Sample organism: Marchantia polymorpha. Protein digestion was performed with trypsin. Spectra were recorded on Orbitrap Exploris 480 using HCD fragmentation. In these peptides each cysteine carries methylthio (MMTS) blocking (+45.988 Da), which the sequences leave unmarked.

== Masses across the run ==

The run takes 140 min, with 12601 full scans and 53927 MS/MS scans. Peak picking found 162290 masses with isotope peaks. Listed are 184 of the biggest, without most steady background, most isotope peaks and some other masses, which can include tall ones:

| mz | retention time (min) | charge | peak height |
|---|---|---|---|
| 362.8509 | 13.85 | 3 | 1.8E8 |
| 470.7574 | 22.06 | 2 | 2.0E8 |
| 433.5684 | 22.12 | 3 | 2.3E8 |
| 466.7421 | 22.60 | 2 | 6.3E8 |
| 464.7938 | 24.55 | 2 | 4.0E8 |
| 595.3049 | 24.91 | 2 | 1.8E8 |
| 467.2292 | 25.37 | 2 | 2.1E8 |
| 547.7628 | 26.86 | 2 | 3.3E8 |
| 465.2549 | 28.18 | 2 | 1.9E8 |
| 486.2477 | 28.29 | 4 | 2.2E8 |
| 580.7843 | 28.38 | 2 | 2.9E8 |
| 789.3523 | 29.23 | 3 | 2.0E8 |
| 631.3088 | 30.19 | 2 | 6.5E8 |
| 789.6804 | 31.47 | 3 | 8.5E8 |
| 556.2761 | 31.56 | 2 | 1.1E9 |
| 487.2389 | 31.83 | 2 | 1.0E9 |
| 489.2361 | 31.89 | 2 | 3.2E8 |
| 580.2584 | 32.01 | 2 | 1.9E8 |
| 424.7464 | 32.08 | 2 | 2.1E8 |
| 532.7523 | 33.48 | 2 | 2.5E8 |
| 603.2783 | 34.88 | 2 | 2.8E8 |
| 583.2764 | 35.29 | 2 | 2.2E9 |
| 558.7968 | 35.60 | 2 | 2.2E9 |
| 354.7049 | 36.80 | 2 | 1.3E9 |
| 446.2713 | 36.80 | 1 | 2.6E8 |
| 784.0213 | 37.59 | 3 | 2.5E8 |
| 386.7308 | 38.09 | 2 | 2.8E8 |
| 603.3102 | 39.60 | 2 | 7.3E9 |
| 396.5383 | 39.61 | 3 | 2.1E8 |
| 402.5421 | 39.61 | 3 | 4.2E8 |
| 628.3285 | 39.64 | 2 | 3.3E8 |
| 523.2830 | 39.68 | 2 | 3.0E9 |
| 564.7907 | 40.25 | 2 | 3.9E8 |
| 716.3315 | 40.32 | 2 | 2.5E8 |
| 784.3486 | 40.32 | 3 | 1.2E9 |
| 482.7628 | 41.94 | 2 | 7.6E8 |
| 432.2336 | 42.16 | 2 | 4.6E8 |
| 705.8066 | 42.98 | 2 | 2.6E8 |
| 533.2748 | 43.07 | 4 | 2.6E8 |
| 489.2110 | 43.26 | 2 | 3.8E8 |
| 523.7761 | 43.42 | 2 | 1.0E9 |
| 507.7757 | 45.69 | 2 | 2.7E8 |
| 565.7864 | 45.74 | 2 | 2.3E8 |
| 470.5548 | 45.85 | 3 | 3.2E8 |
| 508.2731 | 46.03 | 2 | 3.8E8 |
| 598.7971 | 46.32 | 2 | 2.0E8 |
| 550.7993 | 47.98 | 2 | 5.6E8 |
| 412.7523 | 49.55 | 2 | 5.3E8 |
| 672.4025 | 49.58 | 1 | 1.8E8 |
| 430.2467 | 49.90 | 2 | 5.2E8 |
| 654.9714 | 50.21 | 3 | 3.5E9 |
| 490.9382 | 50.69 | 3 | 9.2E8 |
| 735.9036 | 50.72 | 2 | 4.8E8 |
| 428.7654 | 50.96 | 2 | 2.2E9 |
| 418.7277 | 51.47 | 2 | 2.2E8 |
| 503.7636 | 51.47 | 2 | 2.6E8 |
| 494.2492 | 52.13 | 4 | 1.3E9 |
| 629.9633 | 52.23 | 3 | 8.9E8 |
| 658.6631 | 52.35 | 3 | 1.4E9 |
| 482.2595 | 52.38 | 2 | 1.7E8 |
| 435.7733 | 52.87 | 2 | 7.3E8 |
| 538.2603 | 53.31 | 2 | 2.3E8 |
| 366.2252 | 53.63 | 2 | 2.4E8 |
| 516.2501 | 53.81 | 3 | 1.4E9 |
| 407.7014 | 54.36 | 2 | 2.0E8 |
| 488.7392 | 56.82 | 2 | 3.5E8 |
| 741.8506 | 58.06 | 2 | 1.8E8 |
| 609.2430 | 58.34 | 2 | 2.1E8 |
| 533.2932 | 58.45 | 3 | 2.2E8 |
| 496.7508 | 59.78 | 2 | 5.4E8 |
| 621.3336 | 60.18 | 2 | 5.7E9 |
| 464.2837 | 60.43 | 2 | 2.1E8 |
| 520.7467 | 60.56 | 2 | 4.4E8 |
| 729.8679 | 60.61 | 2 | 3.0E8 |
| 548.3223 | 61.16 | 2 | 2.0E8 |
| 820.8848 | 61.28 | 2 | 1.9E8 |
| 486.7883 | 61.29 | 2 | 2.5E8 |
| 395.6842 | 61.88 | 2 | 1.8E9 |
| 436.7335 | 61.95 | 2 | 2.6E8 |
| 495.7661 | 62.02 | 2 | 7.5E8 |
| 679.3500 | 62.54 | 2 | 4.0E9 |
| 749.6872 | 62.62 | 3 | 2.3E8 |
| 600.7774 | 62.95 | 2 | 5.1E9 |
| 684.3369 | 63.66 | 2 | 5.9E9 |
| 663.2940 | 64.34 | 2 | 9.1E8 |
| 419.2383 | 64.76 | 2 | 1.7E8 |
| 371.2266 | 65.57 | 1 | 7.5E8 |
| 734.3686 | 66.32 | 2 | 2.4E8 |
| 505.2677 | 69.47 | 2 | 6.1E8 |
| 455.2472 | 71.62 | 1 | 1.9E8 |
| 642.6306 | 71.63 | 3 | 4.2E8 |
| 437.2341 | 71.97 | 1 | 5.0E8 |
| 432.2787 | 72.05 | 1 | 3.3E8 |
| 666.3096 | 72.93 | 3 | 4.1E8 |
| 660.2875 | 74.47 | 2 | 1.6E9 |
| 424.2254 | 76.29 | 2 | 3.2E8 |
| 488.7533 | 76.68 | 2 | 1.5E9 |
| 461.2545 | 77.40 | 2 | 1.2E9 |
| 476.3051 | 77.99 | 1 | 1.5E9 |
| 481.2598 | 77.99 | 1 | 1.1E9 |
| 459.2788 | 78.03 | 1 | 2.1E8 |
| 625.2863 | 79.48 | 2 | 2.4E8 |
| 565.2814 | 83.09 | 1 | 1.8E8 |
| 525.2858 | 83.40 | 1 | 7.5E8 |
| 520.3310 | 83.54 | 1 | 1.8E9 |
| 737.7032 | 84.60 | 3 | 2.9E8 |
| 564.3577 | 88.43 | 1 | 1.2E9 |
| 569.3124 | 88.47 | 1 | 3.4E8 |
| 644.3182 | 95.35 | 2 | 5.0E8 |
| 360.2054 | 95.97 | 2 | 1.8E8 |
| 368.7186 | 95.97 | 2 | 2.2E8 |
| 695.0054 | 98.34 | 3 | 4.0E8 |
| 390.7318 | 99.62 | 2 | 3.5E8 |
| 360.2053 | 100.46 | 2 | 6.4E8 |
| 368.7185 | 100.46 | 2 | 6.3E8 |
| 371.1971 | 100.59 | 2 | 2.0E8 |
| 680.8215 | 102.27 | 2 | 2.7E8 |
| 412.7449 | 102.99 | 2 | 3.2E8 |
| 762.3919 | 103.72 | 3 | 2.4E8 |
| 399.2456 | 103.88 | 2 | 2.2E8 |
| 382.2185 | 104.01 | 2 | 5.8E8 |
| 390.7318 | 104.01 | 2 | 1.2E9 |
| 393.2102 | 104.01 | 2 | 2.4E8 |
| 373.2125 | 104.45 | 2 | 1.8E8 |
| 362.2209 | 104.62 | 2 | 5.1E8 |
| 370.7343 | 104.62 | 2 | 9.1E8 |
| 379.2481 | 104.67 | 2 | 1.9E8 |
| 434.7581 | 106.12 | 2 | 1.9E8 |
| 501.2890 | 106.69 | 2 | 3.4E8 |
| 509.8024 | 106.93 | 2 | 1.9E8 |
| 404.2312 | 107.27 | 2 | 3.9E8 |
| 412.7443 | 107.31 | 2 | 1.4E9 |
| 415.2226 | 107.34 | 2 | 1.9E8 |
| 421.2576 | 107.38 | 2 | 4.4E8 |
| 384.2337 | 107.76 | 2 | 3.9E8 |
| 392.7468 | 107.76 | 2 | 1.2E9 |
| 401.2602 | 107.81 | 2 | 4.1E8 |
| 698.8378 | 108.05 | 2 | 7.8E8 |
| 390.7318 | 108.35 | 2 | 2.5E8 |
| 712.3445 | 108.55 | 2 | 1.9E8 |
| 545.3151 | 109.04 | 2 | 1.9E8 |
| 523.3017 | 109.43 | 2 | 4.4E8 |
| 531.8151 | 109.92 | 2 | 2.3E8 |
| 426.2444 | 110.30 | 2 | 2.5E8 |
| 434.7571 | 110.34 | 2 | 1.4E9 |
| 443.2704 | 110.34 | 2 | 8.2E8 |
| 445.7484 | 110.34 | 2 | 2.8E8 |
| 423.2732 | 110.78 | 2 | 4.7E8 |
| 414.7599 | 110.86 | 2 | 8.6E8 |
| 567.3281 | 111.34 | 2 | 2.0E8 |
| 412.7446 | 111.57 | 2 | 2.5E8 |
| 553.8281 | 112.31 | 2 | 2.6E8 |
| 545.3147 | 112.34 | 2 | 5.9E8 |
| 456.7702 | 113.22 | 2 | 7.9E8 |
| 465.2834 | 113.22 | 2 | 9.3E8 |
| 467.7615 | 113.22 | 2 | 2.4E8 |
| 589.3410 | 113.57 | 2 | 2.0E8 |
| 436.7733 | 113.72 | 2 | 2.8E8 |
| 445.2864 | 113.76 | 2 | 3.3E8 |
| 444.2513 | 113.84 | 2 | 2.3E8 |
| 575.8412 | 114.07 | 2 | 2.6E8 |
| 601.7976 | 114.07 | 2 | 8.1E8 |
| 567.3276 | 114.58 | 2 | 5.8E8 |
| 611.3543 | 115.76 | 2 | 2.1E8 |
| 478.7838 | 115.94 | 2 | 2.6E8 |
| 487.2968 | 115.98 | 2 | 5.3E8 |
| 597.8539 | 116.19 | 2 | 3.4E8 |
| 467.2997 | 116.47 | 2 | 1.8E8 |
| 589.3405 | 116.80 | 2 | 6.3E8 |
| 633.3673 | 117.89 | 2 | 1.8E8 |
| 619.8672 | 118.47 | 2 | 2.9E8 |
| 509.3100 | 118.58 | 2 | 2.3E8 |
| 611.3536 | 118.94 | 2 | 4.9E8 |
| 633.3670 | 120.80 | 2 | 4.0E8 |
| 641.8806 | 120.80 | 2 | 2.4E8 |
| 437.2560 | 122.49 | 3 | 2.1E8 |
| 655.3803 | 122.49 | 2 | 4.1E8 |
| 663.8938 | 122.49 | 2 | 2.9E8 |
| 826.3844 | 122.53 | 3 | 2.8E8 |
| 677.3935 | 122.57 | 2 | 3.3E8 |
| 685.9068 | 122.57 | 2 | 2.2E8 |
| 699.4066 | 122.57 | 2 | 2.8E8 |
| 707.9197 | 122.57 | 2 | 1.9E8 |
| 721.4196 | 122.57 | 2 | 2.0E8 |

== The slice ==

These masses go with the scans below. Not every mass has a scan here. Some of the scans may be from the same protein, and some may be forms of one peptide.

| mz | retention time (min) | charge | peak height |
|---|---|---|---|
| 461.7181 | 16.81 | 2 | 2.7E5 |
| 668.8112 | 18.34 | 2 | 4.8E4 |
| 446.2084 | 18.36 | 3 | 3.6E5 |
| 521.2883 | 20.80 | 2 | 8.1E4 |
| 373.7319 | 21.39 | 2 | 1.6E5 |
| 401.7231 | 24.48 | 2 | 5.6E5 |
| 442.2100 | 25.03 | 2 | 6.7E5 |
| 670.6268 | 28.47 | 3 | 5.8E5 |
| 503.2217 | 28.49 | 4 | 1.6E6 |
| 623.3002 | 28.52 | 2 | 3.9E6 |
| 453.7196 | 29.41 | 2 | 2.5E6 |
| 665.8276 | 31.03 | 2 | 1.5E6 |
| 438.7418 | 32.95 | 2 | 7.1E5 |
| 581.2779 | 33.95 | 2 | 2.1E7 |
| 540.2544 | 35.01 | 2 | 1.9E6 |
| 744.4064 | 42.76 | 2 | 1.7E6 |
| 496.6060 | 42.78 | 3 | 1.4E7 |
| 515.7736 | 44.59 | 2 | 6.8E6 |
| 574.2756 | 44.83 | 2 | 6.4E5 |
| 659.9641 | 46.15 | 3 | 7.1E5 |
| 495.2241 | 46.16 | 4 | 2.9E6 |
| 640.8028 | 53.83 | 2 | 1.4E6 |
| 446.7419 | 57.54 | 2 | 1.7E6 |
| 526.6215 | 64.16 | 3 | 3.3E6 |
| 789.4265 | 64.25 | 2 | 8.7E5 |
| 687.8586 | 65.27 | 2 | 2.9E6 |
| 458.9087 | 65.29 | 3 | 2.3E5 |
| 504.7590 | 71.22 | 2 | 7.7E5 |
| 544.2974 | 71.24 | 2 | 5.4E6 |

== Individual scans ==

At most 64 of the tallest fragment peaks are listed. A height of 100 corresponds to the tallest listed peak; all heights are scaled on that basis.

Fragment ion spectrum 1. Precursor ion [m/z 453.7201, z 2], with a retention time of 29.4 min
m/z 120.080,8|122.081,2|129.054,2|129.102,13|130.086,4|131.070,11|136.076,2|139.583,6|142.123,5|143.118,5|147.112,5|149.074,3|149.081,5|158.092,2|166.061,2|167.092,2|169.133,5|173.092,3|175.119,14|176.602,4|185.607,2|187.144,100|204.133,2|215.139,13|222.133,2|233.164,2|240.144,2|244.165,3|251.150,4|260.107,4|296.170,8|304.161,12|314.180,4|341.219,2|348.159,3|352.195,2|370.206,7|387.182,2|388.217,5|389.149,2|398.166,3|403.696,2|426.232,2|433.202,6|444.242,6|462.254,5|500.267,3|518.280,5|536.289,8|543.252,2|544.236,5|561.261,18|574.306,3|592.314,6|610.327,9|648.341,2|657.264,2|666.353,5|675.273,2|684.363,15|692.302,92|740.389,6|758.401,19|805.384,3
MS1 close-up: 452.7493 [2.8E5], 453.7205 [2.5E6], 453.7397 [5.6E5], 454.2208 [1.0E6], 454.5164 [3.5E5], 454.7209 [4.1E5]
Matched peaks: 175.119 -> y1, 304.161 -> y2, 433.202 -> y3, 561.261 -> y4, 692.302 -> y5, 805.384 -> y6, 215.139 -> b2, 158.092 -> y1-NH3, 543.252 -> y4-H2O, 544.236 -> y4-NH3, 675.273 -> y5-NH3, 187.144 -> a2, 260.107 -> MQ internal, 389.149 -> MQE internal
Candidate: TIMQEER - firm
Source protein: DEAD-box RNA helicase (Mp_4g21330, A0AAF6BC97)

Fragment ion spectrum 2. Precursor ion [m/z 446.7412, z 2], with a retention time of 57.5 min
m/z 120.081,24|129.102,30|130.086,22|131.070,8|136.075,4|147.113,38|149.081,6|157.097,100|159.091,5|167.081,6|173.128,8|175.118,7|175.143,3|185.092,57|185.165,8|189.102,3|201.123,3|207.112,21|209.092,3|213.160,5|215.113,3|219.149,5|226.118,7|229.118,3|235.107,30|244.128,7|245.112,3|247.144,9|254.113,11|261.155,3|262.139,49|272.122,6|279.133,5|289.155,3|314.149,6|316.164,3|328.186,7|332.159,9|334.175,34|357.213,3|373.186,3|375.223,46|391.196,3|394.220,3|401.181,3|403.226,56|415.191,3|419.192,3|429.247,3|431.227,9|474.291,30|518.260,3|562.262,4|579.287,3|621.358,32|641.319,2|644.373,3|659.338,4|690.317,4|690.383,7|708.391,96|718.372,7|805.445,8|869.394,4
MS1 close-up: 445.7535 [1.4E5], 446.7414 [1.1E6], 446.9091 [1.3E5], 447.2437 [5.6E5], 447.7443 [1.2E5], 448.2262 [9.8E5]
Matched peaks: 147.113 -> y1, 262.139 -> y2, 375.223 -> y3, 474.291 -> y4, 621.358 -> y5, 708.391 -> y6, 805.445 -> y7, 403.226 -> y7²⁺, 185.092 -> b2, 272.122 -> b3, 419.192 -> b4, 518.260 -> b5, 129.102 -> y1-H2O, 130.086 -> y1-NH3, 245.112 -> y2-NH3, 357.213 -> y3-H2O, 690.383 -> y6-H2O, 394.220 -> y7-H2O²⁺, 167.081 -> b2-H2O, 254.113 -> b3-H2O, 401.181 -> b4-H2O, 157.097 -> a2, 244.128 -> a3, 391.196 -> a4, 185.165 -> VL-CO internal, 201.123 -> LD-CO internal, 207.112 -> SF-CO internal, 213.160 -> VL internal, 219.149 -> FV-CO internal, 229.118 -> LD internal, 235.107 -> SF internal, 247.144 -> FV internal, 314.149 -> PSF-H2O internal, 316.164 -> SFV-H2O internal, 328.186 -> VLD internal, 332.159 -> PSF internal, 334.175 -> SFV internal, 431.227 -> PSFV internal, 659.338 -> PSFVLD internal, 120.081 -> Imm-F
Candidate: SPSFVLDK - firm
Source protein: C2H2-type domain-containing protein (AXG93_2294s1380, A0A176WEI8)

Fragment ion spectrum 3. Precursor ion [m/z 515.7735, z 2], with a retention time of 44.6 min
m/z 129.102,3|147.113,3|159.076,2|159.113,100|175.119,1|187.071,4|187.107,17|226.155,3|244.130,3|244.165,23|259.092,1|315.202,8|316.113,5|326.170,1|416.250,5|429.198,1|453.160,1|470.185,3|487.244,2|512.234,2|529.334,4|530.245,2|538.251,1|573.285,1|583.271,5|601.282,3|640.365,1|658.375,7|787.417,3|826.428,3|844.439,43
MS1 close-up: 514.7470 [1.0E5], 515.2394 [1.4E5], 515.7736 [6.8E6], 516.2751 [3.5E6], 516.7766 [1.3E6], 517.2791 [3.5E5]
Matched peaks: 147.113 -> y1, 244.165 -> y2, 315.202 -> y3, 416.250 -> y4, 529.334 -> y5, 658.375 -> y6, 787.417 -> y7, 844.439 -> y8, 187.107 -> b2, 244.130 -> b3, 129.102 -> y1-H2O, 226.155 -> y2-H2O, 640.365 -> y6-H2O, 826.428 -> y8-H2O, 159.113 -> a2, 159.076 -> GE-CO internal, 187.071 -> GE internal, 259.092 -> EE internal, 316.113 -> GEE internal, 429.198 -> GEEL internal
Candidate: SVGEELTAPK - firm
Source protein: C2H2-type domain-containing protein (AXG93_2294s1380, A0A176WEI8)

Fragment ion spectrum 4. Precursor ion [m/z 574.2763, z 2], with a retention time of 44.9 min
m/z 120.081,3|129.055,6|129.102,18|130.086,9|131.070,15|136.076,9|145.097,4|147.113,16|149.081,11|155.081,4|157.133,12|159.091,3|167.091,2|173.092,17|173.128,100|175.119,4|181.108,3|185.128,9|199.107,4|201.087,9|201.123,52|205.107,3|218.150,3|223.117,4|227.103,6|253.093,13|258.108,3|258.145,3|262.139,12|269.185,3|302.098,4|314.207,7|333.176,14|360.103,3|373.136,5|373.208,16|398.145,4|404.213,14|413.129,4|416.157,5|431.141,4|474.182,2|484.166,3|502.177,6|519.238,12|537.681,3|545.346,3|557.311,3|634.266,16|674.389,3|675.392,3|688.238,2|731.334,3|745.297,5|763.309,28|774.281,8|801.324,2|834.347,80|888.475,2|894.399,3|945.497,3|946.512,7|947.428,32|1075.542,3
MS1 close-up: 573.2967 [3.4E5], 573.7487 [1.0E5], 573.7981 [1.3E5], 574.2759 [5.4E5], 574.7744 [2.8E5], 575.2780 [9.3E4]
Matched peaks: 147.113 -> y1, 262.139 -> y2, 333.176 -> y3, 404.213 -> y4, 519.238 -> y5, 634.266 -> y6, 763.309 -> y7, 834.347 -> y8, 947.428 -> y9, 201.123 -> b2, 314.207 -> b3, 129.102 -> y1-H2O, 130.086 -> y1-NH3, 745.297 -> y7-H2O, 173.128 -> a2, 157.133 -> IA-CO internal, 173.092 -> AE-CO internal, 185.128 -> IA internal, 201.087 -> AE internal, 258.108 -> DAA internal, 302.098 -> DDA internal, 360.103 -> EDD internal, 373.136 -> DDAA internal, 431.141 -> AEDD internal
Candidate: SLIAEDDAADK - firm
Source protein: C2H2-type domain-containing protein (AXG93_2294s1380, A0A176WEI8)

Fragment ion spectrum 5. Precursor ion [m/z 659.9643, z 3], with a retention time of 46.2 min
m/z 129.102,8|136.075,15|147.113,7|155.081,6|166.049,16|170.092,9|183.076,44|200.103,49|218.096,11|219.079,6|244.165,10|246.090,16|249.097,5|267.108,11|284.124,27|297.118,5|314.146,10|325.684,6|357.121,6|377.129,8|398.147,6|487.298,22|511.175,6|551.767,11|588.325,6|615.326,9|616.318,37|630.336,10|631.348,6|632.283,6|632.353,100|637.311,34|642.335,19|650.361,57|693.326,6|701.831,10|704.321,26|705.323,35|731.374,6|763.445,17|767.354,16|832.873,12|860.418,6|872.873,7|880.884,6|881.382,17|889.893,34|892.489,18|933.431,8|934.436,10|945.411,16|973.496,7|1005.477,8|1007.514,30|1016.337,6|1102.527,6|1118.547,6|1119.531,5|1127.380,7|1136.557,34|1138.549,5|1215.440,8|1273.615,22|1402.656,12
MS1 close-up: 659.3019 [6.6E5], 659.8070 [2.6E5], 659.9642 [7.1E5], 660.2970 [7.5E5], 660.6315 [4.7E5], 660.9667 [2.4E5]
Matched peaks: 147.113 -> y1, 244.165 -> y2, 487.298 -> y4, 650.361 -> y5, 325.684 -> y5²⁺, 763.445 -> y6, 892.489 -> y7, 1007.514 -> y8, 1136.557 -> y9, 1273.615 -> y10, 637.311 -> y10²⁺, 1402.656 -> y11, 701.831 -> y11²⁺, 767.354 -> y12²⁺, 832.873 -> y13²⁺, 889.893 -> y14²⁺, 200.103 -> b2, 314.146 -> b3, 1215.440 -> b10, 129.102 -> y1-H2O, 632.353 -> y5-H2O, 1118.547 -> y9-H2O, 1119.531 -> y9-NH3, 880.884 -> y14-H2O²⁺, 881.382 -> y14-NH3²⁺, 945.411 -> y15-NH3²⁺, 183.076 -> b2-NH3, 297.118 -> b3-NH3, 218.096 -> NM-CO internal, 246.090 -> NM internal, 249.097 -> EH-H2O internal, 267.108 -> EH internal, 377.129 -> NMM internal, 398.147 -> MEH internal, 511.175 -> EHED internal, 136.075 -> Imm-Y
Candidate: AQNMMEHEDEIYSRPK - firm
Source protein: DEAD-box RNA helicase (Mp_4g21330, A0AAF6BC97)

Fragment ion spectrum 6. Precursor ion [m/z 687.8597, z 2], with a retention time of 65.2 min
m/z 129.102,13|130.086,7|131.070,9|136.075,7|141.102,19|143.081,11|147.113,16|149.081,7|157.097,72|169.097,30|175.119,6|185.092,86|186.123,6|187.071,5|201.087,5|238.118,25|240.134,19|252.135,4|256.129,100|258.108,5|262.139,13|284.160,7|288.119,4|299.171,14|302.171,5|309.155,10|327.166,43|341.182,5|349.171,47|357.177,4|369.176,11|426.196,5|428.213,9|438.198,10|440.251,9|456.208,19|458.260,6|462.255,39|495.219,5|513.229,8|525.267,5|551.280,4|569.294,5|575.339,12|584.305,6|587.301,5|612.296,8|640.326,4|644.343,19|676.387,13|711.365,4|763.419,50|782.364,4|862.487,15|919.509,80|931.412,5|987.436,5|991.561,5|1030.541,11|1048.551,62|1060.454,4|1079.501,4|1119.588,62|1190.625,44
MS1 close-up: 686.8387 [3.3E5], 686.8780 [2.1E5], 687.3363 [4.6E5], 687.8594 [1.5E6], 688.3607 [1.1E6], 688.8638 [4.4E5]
Matched peaks: 147.113 -> y1, 262.139 -> y2, 349.171 -> y3, 462.255 -> y4, 575.339 -> y5, 676.387 -> y6, 763.419 -> y7, 862.487 -> y8, 919.509 -> y9, 1048.551 -> y10, 1119.588 -> y11, 1190.625 -> y12, 644.343 -> y13²⁺, 185.092 -> b2, 256.129 -> b3, 327.166 -> b4, 456.208 -> b5, 513.229 -> b6, 612.296 -> b7, 129.102 -> y1-H2O, 130.086 -> y1-NH3, 1030.541 -> y10-H2O, 587.301 -> y12-NH3²⁺, 238.118 -> b3-H2O, 309.155 -> b4-H2O, 438.198 -> b5-H2O, 495.219 -> b6-H2O, 782.364 -> b9-H2O, 157.097 -> a2, 299.171 -> a4, 428.213 -> a5, 584.305 -> a7, 141.102 -> PA-CO internal, 143.081 -> AA internal, 169.097 -> PA internal, 187.071 -> EG internal, 201.087 -> AE internal, 240.134 -> PAA internal, 258.108 -> AEG internal, 284.160 -> STI-H2O internal, 302.171 -> STI internal, 357.177 -> AEGV internal, 369.176 -> PAAE internal, 426.196 -> PAAEG internal, 525.267 -> PAAEGV internal
Candidate: SPAAEGVSTIISDK - firm
Source protein: C2H2-type domain-containing protein (AXG93_2294s1380, A0A176WEI8)

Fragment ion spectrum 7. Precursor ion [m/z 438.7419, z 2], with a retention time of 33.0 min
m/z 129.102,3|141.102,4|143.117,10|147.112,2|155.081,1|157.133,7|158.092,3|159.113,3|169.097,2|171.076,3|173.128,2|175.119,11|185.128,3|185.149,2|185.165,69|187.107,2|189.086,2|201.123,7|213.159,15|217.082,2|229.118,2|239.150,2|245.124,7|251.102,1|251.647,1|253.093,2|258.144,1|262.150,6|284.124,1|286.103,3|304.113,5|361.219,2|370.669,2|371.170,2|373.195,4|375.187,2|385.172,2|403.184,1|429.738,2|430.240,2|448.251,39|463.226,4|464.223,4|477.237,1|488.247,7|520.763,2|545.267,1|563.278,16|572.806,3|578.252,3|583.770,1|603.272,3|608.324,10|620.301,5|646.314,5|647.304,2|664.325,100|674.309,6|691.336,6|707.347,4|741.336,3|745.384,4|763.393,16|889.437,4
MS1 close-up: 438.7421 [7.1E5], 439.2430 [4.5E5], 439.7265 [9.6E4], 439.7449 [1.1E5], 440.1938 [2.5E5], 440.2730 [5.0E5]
Matched peaks: 175.119 -> y1, 262.150 -> y2, 361.219 -> y3, 448.251 -> y4, 563.278 -> y5, 664.325 -> y6, 763.393 -> y7, 213.159 -> b2, 158.092 -> y1-NH3, 245.124 -> y2-NH3, 430.240 -> y4-H2O, 545.267 -> y5-H2O, 646.314 -> y6-H2O, 647.304 -> y6-NH3, 745.384 -> y7-H2O, 373.195 -> y7-H2O²⁺, 185.165 -> a2, 429.738 -> p-H2O²⁺, 159.113 -> SV-CO internal, 169.097 -> SV-H2O internal, 173.128 -> VT-CO internal, 187.107 -> SV internal, 189.086 -> TD-CO internal, 201.123 -> VT internal, 217.082 -> TD internal, 286.103 -> TDS-H2O internal, 304.113 -> TDS internal, 403.184 -> VTDS internal
Candidate: LVTDSVSR - firm
Source protein: C2H2-type domain-containing protein (AXG93_2294s1380, A0A176WEI8)

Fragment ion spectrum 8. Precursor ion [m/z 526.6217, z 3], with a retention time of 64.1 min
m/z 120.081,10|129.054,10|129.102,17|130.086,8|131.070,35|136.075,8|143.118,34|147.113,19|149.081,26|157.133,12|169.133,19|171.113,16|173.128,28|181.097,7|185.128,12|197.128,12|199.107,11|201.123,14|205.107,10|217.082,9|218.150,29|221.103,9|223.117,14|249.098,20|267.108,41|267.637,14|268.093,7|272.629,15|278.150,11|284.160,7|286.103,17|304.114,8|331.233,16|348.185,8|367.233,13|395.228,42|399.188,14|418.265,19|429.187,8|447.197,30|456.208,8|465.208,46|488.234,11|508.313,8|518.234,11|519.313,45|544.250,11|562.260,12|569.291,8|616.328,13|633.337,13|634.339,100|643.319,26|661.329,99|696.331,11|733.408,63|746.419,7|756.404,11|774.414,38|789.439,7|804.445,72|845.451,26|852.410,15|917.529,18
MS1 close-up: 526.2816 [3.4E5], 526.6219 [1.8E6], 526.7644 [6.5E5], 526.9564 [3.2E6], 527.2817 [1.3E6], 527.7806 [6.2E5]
Matched peaks: 147.113 -> y1, 218.150 -> y2, 331.233 -> y3, 418.265 -> y4, 519.313 -> y5, 634.339 -> y6, 733.408 -> y7, 804.445 -> y8, 917.529 -> y9, 267.108 -> b2, 465.208 -> b4, 562.260 -> b5, 661.329 -> b6, 774.414 -> b7, 845.451 -> b8, 129.102 -> y1-H2O, 130.086 -> y1-NH3, 201.123 -> y2-NH3, 616.328 -> y6-H2O, 249.098 -> b2-H2O, 447.197 -> b4-H2O, 544.250 -> b5-H2O, 272.629 -> b5-H2O²⁺, 643.319 -> b6-H2O, 756.404 -> b7-H2O, 633.337 -> a6, 746.419 -> a7, 143.118 -> AV-CO internal, 157.133 -> LA-CO internal, 169.133 -> PV-CO internal, 171.113 -> AV internal, 181.097 -> PT-H2O internal, 185.128 -> LA internal, 197.128 -> PV internal, 199.107 -> PT internal, 217.082 -> DT internal, 286.103 -> DTS-H2O internal, 304.114 -> DTS internal, 395.228 -> PTPV internal, 508.313 -> PTPVL internal
Candidate: EHPTPVLAVDTSLAK - firm
Source protein: C2H2-type domain-containing protein (AXG93_2294s1380, A0A176WEI8)

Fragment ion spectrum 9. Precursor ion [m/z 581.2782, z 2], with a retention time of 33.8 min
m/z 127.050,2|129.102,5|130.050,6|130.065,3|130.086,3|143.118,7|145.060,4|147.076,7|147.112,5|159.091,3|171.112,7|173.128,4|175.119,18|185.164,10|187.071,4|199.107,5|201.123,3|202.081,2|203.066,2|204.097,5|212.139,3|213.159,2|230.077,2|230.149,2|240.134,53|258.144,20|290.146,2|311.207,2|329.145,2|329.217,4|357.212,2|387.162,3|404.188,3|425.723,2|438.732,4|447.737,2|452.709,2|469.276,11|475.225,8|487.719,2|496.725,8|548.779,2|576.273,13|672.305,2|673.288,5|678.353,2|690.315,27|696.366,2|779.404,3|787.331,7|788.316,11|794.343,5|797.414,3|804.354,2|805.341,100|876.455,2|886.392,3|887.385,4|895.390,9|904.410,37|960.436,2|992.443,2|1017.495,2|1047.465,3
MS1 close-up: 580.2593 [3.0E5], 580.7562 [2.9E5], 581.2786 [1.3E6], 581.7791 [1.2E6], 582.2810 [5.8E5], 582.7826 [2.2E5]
Matched peaks: nothing assigned
Candidate: none found

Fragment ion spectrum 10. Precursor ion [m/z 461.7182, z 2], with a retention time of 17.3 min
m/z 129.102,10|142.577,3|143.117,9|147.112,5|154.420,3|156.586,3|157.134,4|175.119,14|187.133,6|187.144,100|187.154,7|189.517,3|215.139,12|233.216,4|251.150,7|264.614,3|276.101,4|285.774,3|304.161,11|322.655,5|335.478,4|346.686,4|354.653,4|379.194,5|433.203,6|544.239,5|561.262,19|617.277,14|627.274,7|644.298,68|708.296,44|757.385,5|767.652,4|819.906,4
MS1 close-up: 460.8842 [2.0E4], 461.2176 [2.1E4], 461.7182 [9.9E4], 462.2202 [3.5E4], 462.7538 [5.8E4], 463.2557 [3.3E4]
Relative to scan 1, the neutral mass is about 16.00 Da heavier. Recurring here: scan 1's b2, y1, y2, y3 and y4. Moved by the same mass: that scan's y5 to 708.296.
Matched peaks: 175.119 -> y1, 304.161 -> y2, 433.203 -> y3, 561.262 -> y4, 708.296 -> y5, 354.653 -> y5²⁺, 215.139 -> b2, 544.239 -> y4-NH3, 644.298 -> y5-CH4SO, 322.655 -> y5-CH4SO²⁺, 757.385 -> y6-CH4SO, 187.144 -> a2, 276.101 -> M(+15.99)Q internal
Candidate: TIM(+15.99)QEER - firm
Source protein: DEAD-box RNA helicase (Mp_4g21330, A0AAF6BC97)

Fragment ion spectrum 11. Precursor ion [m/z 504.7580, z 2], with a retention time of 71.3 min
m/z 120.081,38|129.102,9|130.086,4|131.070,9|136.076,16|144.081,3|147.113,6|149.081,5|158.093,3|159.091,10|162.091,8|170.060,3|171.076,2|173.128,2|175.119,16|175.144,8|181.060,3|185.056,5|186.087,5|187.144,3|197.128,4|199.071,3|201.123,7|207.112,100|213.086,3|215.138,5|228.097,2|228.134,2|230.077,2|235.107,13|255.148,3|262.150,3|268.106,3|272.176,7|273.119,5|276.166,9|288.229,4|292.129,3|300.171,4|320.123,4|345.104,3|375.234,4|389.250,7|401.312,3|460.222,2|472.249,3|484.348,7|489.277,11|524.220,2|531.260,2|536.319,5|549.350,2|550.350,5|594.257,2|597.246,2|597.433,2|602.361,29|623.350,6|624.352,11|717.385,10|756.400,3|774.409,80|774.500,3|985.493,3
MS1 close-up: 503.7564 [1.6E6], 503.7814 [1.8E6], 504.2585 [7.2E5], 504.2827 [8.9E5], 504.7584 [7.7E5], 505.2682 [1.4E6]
Matched peaks: 175.119 -> y1, 262.150 -> y2, 375.234 -> y3, 489.277 -> y4, 602.361 -> y5, 717.385 -> y6, 774.409 -> y7, 235.107 -> b2, 292.129 -> b3, 158.093 -> y1-NH3, 472.249 -> y4-NH3, 756.400 -> y7-H2O, 207.112 -> a2, 173.128 -> LS-CO internal, 201.123 -> LS internal, 228.134 -> LN internal, 320.123 -> FGD internal, 120.081 -> Imm-F
Candidate: SFGDLNLSR - firm
Source protein: DEAD-box RNA helicase (Mp_4g21330, A0AAF6BC97)

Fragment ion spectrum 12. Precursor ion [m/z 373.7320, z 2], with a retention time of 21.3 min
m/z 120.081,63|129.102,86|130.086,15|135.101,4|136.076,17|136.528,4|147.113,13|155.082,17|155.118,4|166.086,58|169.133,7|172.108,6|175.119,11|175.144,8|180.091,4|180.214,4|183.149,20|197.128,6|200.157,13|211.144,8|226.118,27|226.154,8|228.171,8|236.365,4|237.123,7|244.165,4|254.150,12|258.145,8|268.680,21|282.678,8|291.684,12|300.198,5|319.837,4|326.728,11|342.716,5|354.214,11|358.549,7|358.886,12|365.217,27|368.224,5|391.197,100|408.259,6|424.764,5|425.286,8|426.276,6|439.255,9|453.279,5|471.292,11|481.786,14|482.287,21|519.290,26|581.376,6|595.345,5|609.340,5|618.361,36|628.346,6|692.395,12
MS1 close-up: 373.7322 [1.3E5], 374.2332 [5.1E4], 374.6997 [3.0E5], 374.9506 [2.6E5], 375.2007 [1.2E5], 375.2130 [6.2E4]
Matched peaks: 166.086 -> y1, 237.123 -> y2, 391.197 -> y4, 519.290 -> y5, 618.361 -> y6, 228.171 -> b2, 581.376 -> b6, 211.144 -> b2-NH3, 282.678 -> b6-NH3²⁺, 365.217 -> p-NH3²⁺, 155.082 -> PG internal, 226.118 -> PGA internal, 226.154 -> KP internal, 354.214 -> KPGA internal, 120.081 -> Imm-F
Candidate: KVKPGAF - firm
Source protein: DEAD-box RNA helicase (Mp_4g21330, A0AAF6BC97)

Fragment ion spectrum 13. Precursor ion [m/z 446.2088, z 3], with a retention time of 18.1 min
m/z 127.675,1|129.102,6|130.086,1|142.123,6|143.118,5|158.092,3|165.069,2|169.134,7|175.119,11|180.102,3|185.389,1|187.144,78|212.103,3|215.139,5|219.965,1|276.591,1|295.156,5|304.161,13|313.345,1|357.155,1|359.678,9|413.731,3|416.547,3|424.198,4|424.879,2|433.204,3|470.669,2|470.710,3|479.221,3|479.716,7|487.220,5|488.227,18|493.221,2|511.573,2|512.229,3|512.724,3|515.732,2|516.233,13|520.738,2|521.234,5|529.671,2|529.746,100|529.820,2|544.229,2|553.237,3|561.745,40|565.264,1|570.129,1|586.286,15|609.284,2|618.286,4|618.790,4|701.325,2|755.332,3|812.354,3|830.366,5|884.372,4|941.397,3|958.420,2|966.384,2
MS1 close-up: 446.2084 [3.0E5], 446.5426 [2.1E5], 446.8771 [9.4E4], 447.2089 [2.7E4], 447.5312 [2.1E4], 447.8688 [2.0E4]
Against scan 10, the neutral mass is about 414.18 Da heavier. Shared peaks include that scan's b2, y1, y2 and y3. Moved by the same mass, divided by the ion's charge: that scan's y5²⁺ to 561.745 (y8²⁺ here).
Matched peaks: 175.119 -> y1, 304.161 -> y2, 433.204 -> y3, 295.156 -> y4²⁺, 359.678 -> y5²⁺, 424.198 -> y6²⁺, 488.227 -> y7²⁺, 561.745 -> y8²⁺, 618.286 -> y9²⁺, 215.139 -> b2, 158.092 -> y1-NH3, 701.325 -> y5-NH3, 830.366 -> y6-NH3, 958.420 -> y7-NH3, 479.221 -> y7-H2O²⁺, 479.716 -> y7-NH3²⁺, 529.746 -> y8-CH4SO²⁺, 553.237 -> y8-NH3²⁺, 586.286 -> y9-CH4SO²⁺, 609.284 -> y9-H2O²⁺, 187.144 -> a2, 424.879 -> p-CH4SO³⁺, 618.790 -> y9²⁺ iso1
Candidate: TIM(+15.99)QEEREER - firm
Source protein: DEAD-box RNA helicase (Mp_4g21330, A0AAF6BC97)

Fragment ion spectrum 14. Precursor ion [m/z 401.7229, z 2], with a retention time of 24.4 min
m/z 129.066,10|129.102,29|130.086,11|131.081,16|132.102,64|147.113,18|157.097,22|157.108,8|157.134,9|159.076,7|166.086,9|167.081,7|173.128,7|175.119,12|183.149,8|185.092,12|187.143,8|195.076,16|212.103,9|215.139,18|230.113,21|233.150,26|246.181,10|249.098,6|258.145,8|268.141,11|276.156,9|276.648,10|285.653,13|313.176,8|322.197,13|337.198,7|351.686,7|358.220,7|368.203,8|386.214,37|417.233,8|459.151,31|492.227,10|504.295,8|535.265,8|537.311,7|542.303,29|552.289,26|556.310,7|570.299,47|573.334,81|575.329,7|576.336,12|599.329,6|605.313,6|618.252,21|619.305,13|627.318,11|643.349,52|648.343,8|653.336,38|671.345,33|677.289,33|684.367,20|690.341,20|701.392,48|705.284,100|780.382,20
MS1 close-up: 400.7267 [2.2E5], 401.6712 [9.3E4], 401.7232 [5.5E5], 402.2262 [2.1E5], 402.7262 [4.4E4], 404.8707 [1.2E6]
Matched peaks: 132.102 -> y1, 233.150 -> y2, 417.233 -> y4, 573.334 -> y5, 701.392 -> y6, 230.113 -> b2, 386.214 -> b3, 570.299 -> b5, 285.653 -> b5²⁺, 671.345 -> b6, 215.139 -> y2-H2O, 556.310 -> y5-NH3, 684.367 -> y6-NH3, 212.103 -> b2-H2O, 368.203 -> b3-H2O, 552.289 -> b5-H2O, 276.648 -> b5-H2O²⁺, 653.336 -> b6-H2O, 358.220 -> a3, 542.303 -> a5, 643.349 -> a6, 157.097 -> PS-CO internal, 167.081 -> PS-H2O internal, 185.092 -> PS internal
Candidate: TQRPSTL - firm
Source protein: DEAD-box RNA helicase (Mp_4g21330, A0AAF6BC97)

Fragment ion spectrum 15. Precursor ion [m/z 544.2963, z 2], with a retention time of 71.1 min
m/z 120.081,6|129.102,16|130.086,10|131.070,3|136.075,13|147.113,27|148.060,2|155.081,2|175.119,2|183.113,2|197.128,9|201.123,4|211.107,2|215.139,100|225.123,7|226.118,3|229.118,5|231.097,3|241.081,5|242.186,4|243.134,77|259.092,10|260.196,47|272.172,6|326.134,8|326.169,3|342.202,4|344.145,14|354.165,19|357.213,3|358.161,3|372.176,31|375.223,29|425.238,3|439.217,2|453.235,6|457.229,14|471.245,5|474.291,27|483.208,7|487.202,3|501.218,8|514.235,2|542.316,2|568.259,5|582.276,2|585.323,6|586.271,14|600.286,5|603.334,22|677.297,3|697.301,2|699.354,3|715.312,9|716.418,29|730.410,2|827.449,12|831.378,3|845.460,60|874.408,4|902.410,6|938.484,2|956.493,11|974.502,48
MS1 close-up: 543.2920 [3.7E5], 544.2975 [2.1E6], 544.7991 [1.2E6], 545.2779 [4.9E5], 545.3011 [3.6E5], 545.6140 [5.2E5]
Matched peaks: 147.113 -> y1, 260.196 -> y2, 375.223 -> y3, 474.291 -> y4, 603.334 -> y5, 716.418 -> y6, 845.460 -> y7, 974.502 -> y8, 243.134 -> b2, 372.176 -> b3, 129.102 -> y1-H2O, 130.086 -> y1-NH3, 242.186 -> y2-H2O, 357.213 -> y3-H2O, 585.323 -> y5-H2O, 827.449 -> y7-H2O, 956.493 -> y8-H2O, 225.123 -> b2-H2O, 354.165 -> b3-H2O, 215.139 -> a2, 201.123 -> EV-CO internal, 211.107 -> EV-H2O internal, 229.118 -> EV internal, 231.097 -> EE-CO internal, 241.081 -> EE-H2O internal, 259.092 -> EE internal, 326.134 -> EVD-H2O internal, 342.202 -> LEV internal, 344.145 -> EVD internal, 457.229 -> LEVD internal, 471.245 -> ELEV internal, 501.218 -> EELE internal
Candidate: IEELEVDIK - firm
Source protein: DEAD-box RNA helicase (Mp_4g21330, A0AAF6BC97)

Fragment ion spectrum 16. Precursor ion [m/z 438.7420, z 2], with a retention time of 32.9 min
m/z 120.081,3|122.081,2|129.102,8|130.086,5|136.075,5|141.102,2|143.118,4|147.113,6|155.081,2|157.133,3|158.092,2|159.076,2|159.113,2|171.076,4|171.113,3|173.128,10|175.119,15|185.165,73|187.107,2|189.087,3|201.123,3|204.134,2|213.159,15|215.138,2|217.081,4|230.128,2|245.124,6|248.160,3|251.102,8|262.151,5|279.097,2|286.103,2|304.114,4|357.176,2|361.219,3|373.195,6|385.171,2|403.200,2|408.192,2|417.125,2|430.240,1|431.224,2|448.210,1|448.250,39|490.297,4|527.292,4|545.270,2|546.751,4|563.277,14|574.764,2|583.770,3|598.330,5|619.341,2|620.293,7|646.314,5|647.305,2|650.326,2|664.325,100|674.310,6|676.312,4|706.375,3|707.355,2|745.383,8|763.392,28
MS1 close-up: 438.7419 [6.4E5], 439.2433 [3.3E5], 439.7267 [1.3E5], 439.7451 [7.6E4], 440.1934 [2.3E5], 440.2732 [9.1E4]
Same precursor as scan 7 and at about the same time. Recurring here: scan 7's b2, y1, y2, y3, y4, y5, y6 and y7.
Matched peaks: 175.119 -> y1, 262.151 -> y2, 361.219 -> y3, 448.250 -> y4, 563.277 -> y5, 664.325 -> y6, 763.392 -> y7, 213.159 -> b2, 158.092 -> y1-NH3, 245.124 -> y2-NH3, 430.240 -> y4-H2O, 431.224 -> y4-NH3, 545.270 -> y5-H2O, 646.314 -> y6-H2O, 647.305 -> y6-NH3, 745.383 -> y7-H2O, 373.195 -> y7-H2O²⁺, 185.165 -> a2, 159.113 -> SV-CO internal, 173.128 -> VT-CO internal, 187.107 -> SV internal, 189.087 -> TD-CO internal, 201.123 -> VT internal, 217.081 -> TD internal, 286.103 -> TDS-H2O internal, 304.114 -> TDS internal
Candidate: LVTDSVSR - firm
Source protein: C2H2-type domain-containing protein (AXG93_2294s1380, A0A176WEI8)

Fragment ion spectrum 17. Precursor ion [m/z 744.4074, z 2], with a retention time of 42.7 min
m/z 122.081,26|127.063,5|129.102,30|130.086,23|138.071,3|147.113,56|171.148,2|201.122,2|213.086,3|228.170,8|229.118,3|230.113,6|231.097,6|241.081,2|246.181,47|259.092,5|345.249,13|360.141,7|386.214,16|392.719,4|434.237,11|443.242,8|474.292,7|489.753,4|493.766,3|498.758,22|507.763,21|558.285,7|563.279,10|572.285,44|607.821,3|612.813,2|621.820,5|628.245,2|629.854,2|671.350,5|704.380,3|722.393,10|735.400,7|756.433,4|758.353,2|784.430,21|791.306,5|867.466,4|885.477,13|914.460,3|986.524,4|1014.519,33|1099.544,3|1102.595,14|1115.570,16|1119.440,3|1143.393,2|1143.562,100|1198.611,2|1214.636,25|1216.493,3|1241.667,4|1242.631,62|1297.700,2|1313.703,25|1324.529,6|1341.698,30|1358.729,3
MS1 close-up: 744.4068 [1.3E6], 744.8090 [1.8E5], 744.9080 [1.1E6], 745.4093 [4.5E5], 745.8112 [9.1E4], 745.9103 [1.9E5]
Compared with scan 14, this peptide measures about 685.37 Da heavier. Shared peaks include that scan's b2, b3 and b6. Moved by the same mass: that scan's y4 to 1102.595 (y10 here).
Matched peaks: 147.113 -> y1, 246.181 -> y2, 345.249 -> y3, 474.292 -> y4, 704.380 -> y6, 1102.595 -> y10, 629.854 -> y11²⁺, 230.113 -> b2, 386.214 -> b3, 671.350 -> b6, 784.430 -> b7, 392.719 -> b7²⁺, 885.477 -> b8, 443.242 -> b8²⁺, 1014.519 -> b9, 507.763 -> b9²⁺, 1143.562 -> b10, 572.285 -> b10²⁺, 1242.631 -> b11, 621.820 -> b11²⁺, 1341.698 -> b12, 129.102 -> y1-H2O, 130.086 -> y1-NH3, 228.170 -> y2-H2O, 1241.667 -> y11-NH3, 213.086 -> b2-NH3, 867.466 -> b8-H2O, 434.237 -> b8-H2O²⁺, 498.758 -> b9-H2O²⁺, 563.279 -> b10-H2O²⁺, 612.813 -> b11-H2O²⁺, 756.433 -> a7, 986.524 -> a9, 1115.570 -> a10, 1214.636 -> a11, 1313.703 -> a12, 735.400 -> p-H2O²⁺, 201.122 -> EV-CO internal, 229.118 -> EV internal, 231.097 -> TE internal, 241.081 -> EE-H2O internal, 259.092 -> EE internal, 360.141 -> TEE internal
Candidate: TQRPSTLTEEVVK - firm
Source protein: DEAD-box RNA helicase (Mp_4g21330, A0AAF6BC97)

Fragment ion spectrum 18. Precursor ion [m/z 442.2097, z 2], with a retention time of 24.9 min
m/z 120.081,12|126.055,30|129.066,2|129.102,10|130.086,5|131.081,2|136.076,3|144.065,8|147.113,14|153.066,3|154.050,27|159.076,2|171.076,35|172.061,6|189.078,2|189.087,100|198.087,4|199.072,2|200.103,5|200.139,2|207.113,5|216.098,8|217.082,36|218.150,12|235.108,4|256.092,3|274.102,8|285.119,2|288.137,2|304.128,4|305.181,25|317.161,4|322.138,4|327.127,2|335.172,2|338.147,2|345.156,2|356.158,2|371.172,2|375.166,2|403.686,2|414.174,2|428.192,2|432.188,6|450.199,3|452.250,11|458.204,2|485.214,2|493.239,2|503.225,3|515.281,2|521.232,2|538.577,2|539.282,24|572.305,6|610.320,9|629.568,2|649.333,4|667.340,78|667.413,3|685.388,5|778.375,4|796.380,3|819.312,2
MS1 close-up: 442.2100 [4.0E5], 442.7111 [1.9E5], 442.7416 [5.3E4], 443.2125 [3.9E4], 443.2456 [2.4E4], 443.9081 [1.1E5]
Matched peaks: 147.113 -> y1, 218.150 -> y2, 305.181 -> y3, 452.250 -> y4, 539.282 -> y5, 610.320 -> y6, 667.340 -> y7, 796.380 -> y8, 217.082 -> b2, 274.102 -> b3, 129.102 -> y1-H2O, 130.086 -> y1-NH3, 200.139 -> y2-H2O, 649.333 -> y7-H2O, 778.375 -> y8-H2O, 199.072 -> b2-H2O, 256.092 -> b3-H2O, 327.127 -> b4-H2O, 189.087 -> a2, 129.066 -> GA internal, 131.081 -> AS-CO internal, 159.076 -> AS internal, 198.087 -> GAS-H2O internal, 207.113 -> SF-CO internal, 216.098 -> GAS internal, 235.108 -> SF internal, 304.128 -> SFS-H2O internal, 322.138 -> SFS internal, 120.081 -> Imm-F
Candidate: SEGASFSAK - firm
Source protein: DEAD-box RNA helicase (Mp_4g21330, A0AAF6BC97)

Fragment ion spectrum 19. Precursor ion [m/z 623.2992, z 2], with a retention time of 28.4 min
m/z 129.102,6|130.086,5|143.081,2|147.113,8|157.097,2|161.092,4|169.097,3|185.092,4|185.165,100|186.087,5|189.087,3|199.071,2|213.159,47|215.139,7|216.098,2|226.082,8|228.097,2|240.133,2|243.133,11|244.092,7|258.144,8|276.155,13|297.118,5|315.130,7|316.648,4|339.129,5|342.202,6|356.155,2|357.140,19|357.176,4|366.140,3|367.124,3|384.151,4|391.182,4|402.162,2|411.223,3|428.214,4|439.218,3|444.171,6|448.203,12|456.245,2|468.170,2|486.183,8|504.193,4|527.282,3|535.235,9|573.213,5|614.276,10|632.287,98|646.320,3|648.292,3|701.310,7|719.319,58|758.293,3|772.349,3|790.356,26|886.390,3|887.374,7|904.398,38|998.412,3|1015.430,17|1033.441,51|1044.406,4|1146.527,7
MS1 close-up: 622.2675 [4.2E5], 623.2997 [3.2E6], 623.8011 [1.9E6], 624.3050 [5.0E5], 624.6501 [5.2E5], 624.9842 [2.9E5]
Matched peaks: 147.113 -> y1, 276.155 -> y2, 391.182 -> y3, 448.203 -> y4, 535.235 -> y5, 632.287 -> y6, 316.648 -> y6²⁺, 719.319 -> y7, 790.356 -> y8, 904.398 -> y9, 1033.441 -> y10, 1146.527 -> y11, 213.159 -> b2, 342.202 -> b3, 456.245 -> b4, 527.282 -> b5, 129.102 -> y1-H2O, 130.086 -> y1-NH3, 258.144 -> y2-H2O, 614.276 -> y6-H2O, 701.310 -> y7-H2O, 772.349 -> y8-H2O, 886.390 -> y9-H2O, 887.374 -> y9-NH3, 1015.430 -> y10-H2O, 439.218 -> b4-NH3, 185.165 -> a2, 157.097 -> SP-CO internal, 185.092 -> SP internal, 186.087 -> NA internal, 215.139 -> LE-CO internal, 216.098 -> EN-CO internal, 226.082 -> EN-H2O internal, 243.133 -> LE internal, 244.092 -> EN internal, 297.118 -> ENA-H2O internal, 315.130 -> ENA internal, 357.140 -> PSGD internal, 357.176 -> LEN internal, 402.162 -> ENAS internal, 428.214 -> LENA internal, 486.183 -> PSGDE internal
Candidate: VLENASPSGDEK - firm
Source protein: C2H2-type domain-containing protein (AXG93_2294s1380, A0A176WEI8)

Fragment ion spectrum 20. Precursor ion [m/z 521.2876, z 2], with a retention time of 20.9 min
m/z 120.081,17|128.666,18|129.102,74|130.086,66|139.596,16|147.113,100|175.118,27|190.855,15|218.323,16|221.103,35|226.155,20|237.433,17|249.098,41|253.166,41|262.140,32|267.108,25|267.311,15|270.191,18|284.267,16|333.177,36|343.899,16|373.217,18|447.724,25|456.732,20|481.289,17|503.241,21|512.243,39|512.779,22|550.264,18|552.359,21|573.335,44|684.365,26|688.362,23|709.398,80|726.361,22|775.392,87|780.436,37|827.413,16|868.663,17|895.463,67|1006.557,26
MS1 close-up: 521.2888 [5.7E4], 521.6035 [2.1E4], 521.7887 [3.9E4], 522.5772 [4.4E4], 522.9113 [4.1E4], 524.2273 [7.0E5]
Matched peaks: 147.113 -> y1, 262.140 -> y2, 333.177 -> y3, 270.191 -> b2, 481.289 -> b4, 709.398 -> b6, 780.436 -> b7, 895.463 -> b8, 129.102 -> y1-H2O, 130.086 -> y1-NH3, 253.166 -> b2-NH3, 512.779 -> p-NH3²⁺
Candidate: IRPNVEADK - firm
Source protein: DEAD-box RNA helicase (Mp_4g21330, A0AAF6BC97)

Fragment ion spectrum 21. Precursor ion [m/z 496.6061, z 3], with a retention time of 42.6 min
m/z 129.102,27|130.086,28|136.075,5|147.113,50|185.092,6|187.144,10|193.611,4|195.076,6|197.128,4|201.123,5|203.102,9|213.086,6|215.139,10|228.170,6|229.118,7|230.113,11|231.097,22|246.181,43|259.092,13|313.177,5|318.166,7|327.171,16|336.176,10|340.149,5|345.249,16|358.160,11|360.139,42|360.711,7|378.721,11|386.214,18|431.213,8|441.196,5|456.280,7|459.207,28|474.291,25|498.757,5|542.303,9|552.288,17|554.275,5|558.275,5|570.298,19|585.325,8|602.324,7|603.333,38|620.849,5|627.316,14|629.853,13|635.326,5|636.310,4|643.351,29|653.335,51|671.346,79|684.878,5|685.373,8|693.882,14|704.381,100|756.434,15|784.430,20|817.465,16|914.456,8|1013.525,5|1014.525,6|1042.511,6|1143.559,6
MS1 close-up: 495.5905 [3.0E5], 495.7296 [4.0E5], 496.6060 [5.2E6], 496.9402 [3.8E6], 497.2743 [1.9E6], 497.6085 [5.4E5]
The same neutral mass as scan 17, in a different charge state and at about the same time. The peaks in common include scan 17's b9, b10, y1, y2, y3, y4, y6 and y11²⁺.
Matched peaks: 147.113 -> y1, 246.181 -> y2, 345.249 -> y3, 474.291 -> y4, 603.333 -> y5, 704.381 -> y6, 817.465 -> y7, 629.853 -> y11²⁺, 693.882 -> y12²⁺, 230.113 -> b2, 386.214 -> b3, 193.611 -> b3²⁺, 570.298 -> b5, 671.346 -> b6, 336.176 -> b6²⁺, 784.430 -> b7, 1014.525 -> b9, 1143.559 -> b10, 129.102 -> y1-H2O, 130.086 -> y1-NH3, 228.170 -> y2-H2O, 456.280 -> y4-H2O, 585.325 -> y5-H2O, 620.849 -> y11-H2O²⁺, 684.878 -> y12-H2O²⁺, 685.373 -> y12-NH3²⁺, 213.086 -> b2-NH3, 552.288 -> b5-H2O, 653.335 -> b6-H2O, 327.171 -> b6-H2O²⁺, 498.757 -> b9-H2O²⁺, 542.303 -> a5, 643.351 -> a6, 756.434 -> a7, 185.092 -> PS internal, 187.144 -> TL-CO internal, 197.128 -> TL-H2O internal, 201.123 -> EV-CO internal, 203.102 -> TE-CO internal, 215.139 -> TL internal, 229.118 -> EV internal, 231.097 -> TE internal, 259.092 -> EE internal, 340.149 -> EEV-H2O internal, 358.160 -> EEV internal, 360.139 -> TEE internal, 459.207 -> TEEV internal
Candidate: TQRPSTLTEEVVK - firm
Source protein: DEAD-box RNA helicase (Mp_4g21330, A0AAF6BC97)

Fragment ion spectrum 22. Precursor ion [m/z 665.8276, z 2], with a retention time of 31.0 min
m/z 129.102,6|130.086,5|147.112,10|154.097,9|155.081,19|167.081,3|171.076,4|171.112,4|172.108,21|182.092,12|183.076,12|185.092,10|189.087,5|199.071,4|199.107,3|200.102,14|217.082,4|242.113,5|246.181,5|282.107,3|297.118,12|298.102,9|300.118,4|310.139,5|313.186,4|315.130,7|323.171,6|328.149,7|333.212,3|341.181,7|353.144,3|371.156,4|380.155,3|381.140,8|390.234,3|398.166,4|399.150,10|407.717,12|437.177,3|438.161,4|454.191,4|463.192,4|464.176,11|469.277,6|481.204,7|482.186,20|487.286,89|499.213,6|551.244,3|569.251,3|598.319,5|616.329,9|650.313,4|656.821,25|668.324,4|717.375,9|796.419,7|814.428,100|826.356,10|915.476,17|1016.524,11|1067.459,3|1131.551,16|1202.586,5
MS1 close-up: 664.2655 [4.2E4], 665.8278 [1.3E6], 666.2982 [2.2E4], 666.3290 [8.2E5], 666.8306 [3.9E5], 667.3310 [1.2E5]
Matched peaks: 147.112 -> y1, 246.181 -> y2, 333.212 -> y3, 390.234 -> y4, 487.286 -> y5, 616.329 -> y6, 717.375 -> y7, 814.428 -> y8, 407.717 -> y8²⁺, 915.476 -> y9, 1016.524 -> y10, 1131.551 -> y11, 1202.586 -> y12, 200.102 -> b2, 315.130 -> b3, 129.102 -> y1-H2O, 130.086 -> y1-NH3, 469.277 -> y5-H2O, 598.319 -> y6-H2O, 796.419 -> y8-H2O, 182.092 -> b2-H2O, 183.076 -> b2-NH3, 297.118 -> b3-H2O, 298.102 -> b3-NH3, 398.166 -> b4-H2O, 399.150 -> b4-NH3, 499.213 -> b5-H2O, 826.356 -> b8-H2O, 1067.459 -> b11-H2O, 172.108 -> a2, 656.821 -> p-H2O²⁺, 155.081 -> PG internal, 171.112 -> TP-CO internal, 189.087 -> DT-CO internal, 199.071 -> DT-H2O internal, 199.107 -> TP internal, 217.082 -> DT internal, 242.113 -> PGS internal, 310.139 -> PTE-H2O internal, 328.149 -> PTE internal, 341.181 -> PGSV internal, 371.156 -> EPGS internal, 569.251 -> PTEPGS internal
Candidate: QADTTPTEPGSVK - firm
Source protein: C2H2-type domain-containing protein (AXG93_2294s1380, A0A176WEI8)

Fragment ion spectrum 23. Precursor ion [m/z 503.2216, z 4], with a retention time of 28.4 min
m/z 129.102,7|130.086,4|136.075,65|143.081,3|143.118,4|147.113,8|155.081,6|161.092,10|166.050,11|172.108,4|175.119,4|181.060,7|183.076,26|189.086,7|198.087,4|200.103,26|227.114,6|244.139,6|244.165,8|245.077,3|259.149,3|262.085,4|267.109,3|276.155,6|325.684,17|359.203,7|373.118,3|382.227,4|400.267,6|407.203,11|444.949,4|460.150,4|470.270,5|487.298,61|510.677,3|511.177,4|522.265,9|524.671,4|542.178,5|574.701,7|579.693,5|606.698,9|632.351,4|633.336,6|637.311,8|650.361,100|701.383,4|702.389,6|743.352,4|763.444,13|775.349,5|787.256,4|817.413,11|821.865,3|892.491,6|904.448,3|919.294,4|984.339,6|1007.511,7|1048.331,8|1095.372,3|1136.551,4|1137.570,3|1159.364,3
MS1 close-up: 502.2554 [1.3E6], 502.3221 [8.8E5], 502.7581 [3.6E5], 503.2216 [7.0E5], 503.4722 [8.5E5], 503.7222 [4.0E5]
Compared with scan 5, the neutral mass is about 31.99 Da heavier. Recurring here: that scan's y4, y5, y5²⁺, y6, y7, y8, y9 and y10²⁺.
Matched peaks: 147.113 -> y1, 244.165 -> y2, 400.267 -> y3, 487.298 -> y4, 650.361 -> y5, 325.684 -> y5²⁺, 763.444 -> y6, 382.227 -> y6²⁺, 892.491 -> y7, 1007.511 -> y8, 1136.551 -> y9, 637.311 -> y10²⁺, 775.349 -> y12²⁺, 200.103 -> b2, 129.102 -> y1-H2O, 130.086 -> y1-NH3, 470.270 -> y4-NH3, 632.351 -> y5-H2O, 633.336 -> y5-NH3, 743.352 -> y12-CH4SO²⁺, 183.076 -> b2-NH3, 172.108 -> a2, 244.139 -> SR internal, 245.077 -> ED internal, 262.085 -> NM(+15.99) internal, 267.109 -> EH internal, 407.203 -> YSR internal, 511.177 -> EHED internal, 136.075 -> Imm-Y
Candidate: AQNM(+15.99)M(+15.99)EHEDEIYSRPK - firm
Source protein: DEAD-box RNA helicase (Mp_4g21330, A0AAF6BC97)

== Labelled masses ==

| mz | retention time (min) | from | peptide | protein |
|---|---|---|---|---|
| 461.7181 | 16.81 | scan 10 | TIM(+15.99)QEER | DEAD-box RNA helicase (A0AAF6BC97) |
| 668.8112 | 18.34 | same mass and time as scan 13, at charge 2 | TIM(+15.99)QEEREER | DEAD-box RNA helicase (A0AAF6BC97) |
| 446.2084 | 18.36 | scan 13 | TIM(+15.99)QEEREER | DEAD-box RNA helicase (A0AAF6BC97) |
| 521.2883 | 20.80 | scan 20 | IRPNVEADK | DEAD-box RNA helicase (A0AAF6BC97) |
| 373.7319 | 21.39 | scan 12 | KVKPGAF | DEAD-box RNA helicase (A0AAF6BC97) |
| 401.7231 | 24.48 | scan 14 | TQRPSTL | DEAD-box RNA helicase (A0AAF6BC97) |
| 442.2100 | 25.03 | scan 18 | SEGASFSAK | DEAD-box RNA helicase (A0AAF6BC97) |
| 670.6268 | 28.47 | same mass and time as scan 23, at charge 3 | AQNM(+15.99)M(+15.99)EHEDEIYSRPK | DEAD-box RNA helicase (A0AAF6BC97) |
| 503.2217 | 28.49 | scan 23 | AQNM(+15.99)M(+15.99)EHEDEIYSRPK | DEAD-box RNA helicase (A0AAF6BC97) |
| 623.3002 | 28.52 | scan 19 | VLENASPSGDEK | C2H2-type domain-containing protein (A0A176WEI8) |
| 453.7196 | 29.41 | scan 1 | TIMQEER | DEAD-box RNA helicase (A0AAF6BC97) |
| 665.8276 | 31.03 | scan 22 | QADTTPTEPGSVK | C2H2-type domain-containing protein (A0A176WEI8) |
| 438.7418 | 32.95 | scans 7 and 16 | LVTDSVSR | C2H2-type domain-containing protein (A0A176WEI8) |
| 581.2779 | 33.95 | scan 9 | not assigned | - |
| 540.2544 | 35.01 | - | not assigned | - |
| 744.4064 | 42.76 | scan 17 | TQRPSTLTEEVVK | DEAD-box RNA helicase (A0AAF6BC97) |
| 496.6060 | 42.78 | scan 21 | TQRPSTLTEEVVK | DEAD-box RNA helicase (A0AAF6BC97) |
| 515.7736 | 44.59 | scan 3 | SVGEELTAPK | C2H2-type domain-containing protein (A0A176WEI8) |
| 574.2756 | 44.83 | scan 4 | SLIAEDDAADK | C2H2-type domain-containing protein (A0A176WEI8) |
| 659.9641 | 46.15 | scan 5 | AQNMMEHEDEIYSRPK | DEAD-box RNA helicase (A0AAF6BC97) |
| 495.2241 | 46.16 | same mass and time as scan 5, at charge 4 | AQNMMEHEDEIYSRPK | DEAD-box RNA helicase (A0AAF6BC97) |
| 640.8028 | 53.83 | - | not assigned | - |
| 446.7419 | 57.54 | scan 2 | SPSFVLDK | C2H2-type domain-containing protein (A0A176WEI8) |
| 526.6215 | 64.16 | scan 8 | EHPTPVLAVDTSLAK | C2H2-type domain-containing protein (A0A176WEI8) |
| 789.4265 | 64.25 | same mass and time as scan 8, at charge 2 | EHPTPVLAVDTSLAK | C2H2-type domain-containing protein (A0A176WEI8) |
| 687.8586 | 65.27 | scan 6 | SPAAEGVSTIISDK | C2H2-type domain-containing protein (A0A176WEI8) |
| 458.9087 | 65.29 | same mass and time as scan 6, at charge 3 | SPAAEGVSTIISDK | C2H2-type domain-containing protein (A0A176WEI8) |
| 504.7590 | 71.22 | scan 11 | SFGDLNLSR | DEAD-box RNA helicase (A0AAF6BC97) |
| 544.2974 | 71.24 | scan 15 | IEELEVDIK | DEAD-box RNA helicase (A0AAF6BC97) |

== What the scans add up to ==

- Scans 1, 5, 10, 11, 12, 13, 14, 15, 17, 18, 20, 21 and 23: 10 peptides of DEAD-box RNA helicase (Mp_4g21330, A0AAF6BC97). These scans cover residues 170-176, 180-197, 399-420, 573-591 and 603-618 of its 804 residues.
- Scans 2, 3, 4, 6, 7, 8, 16, 19 and 22: 8 peptides of C2H2-type domain-containing protein (AXG93_2294s1380, A0A176WEI8). These scans cover residues 746-753, 775-782, 800-826, 850-864, 927-938, 946-955 and 1081-1091 of its 1153 residues.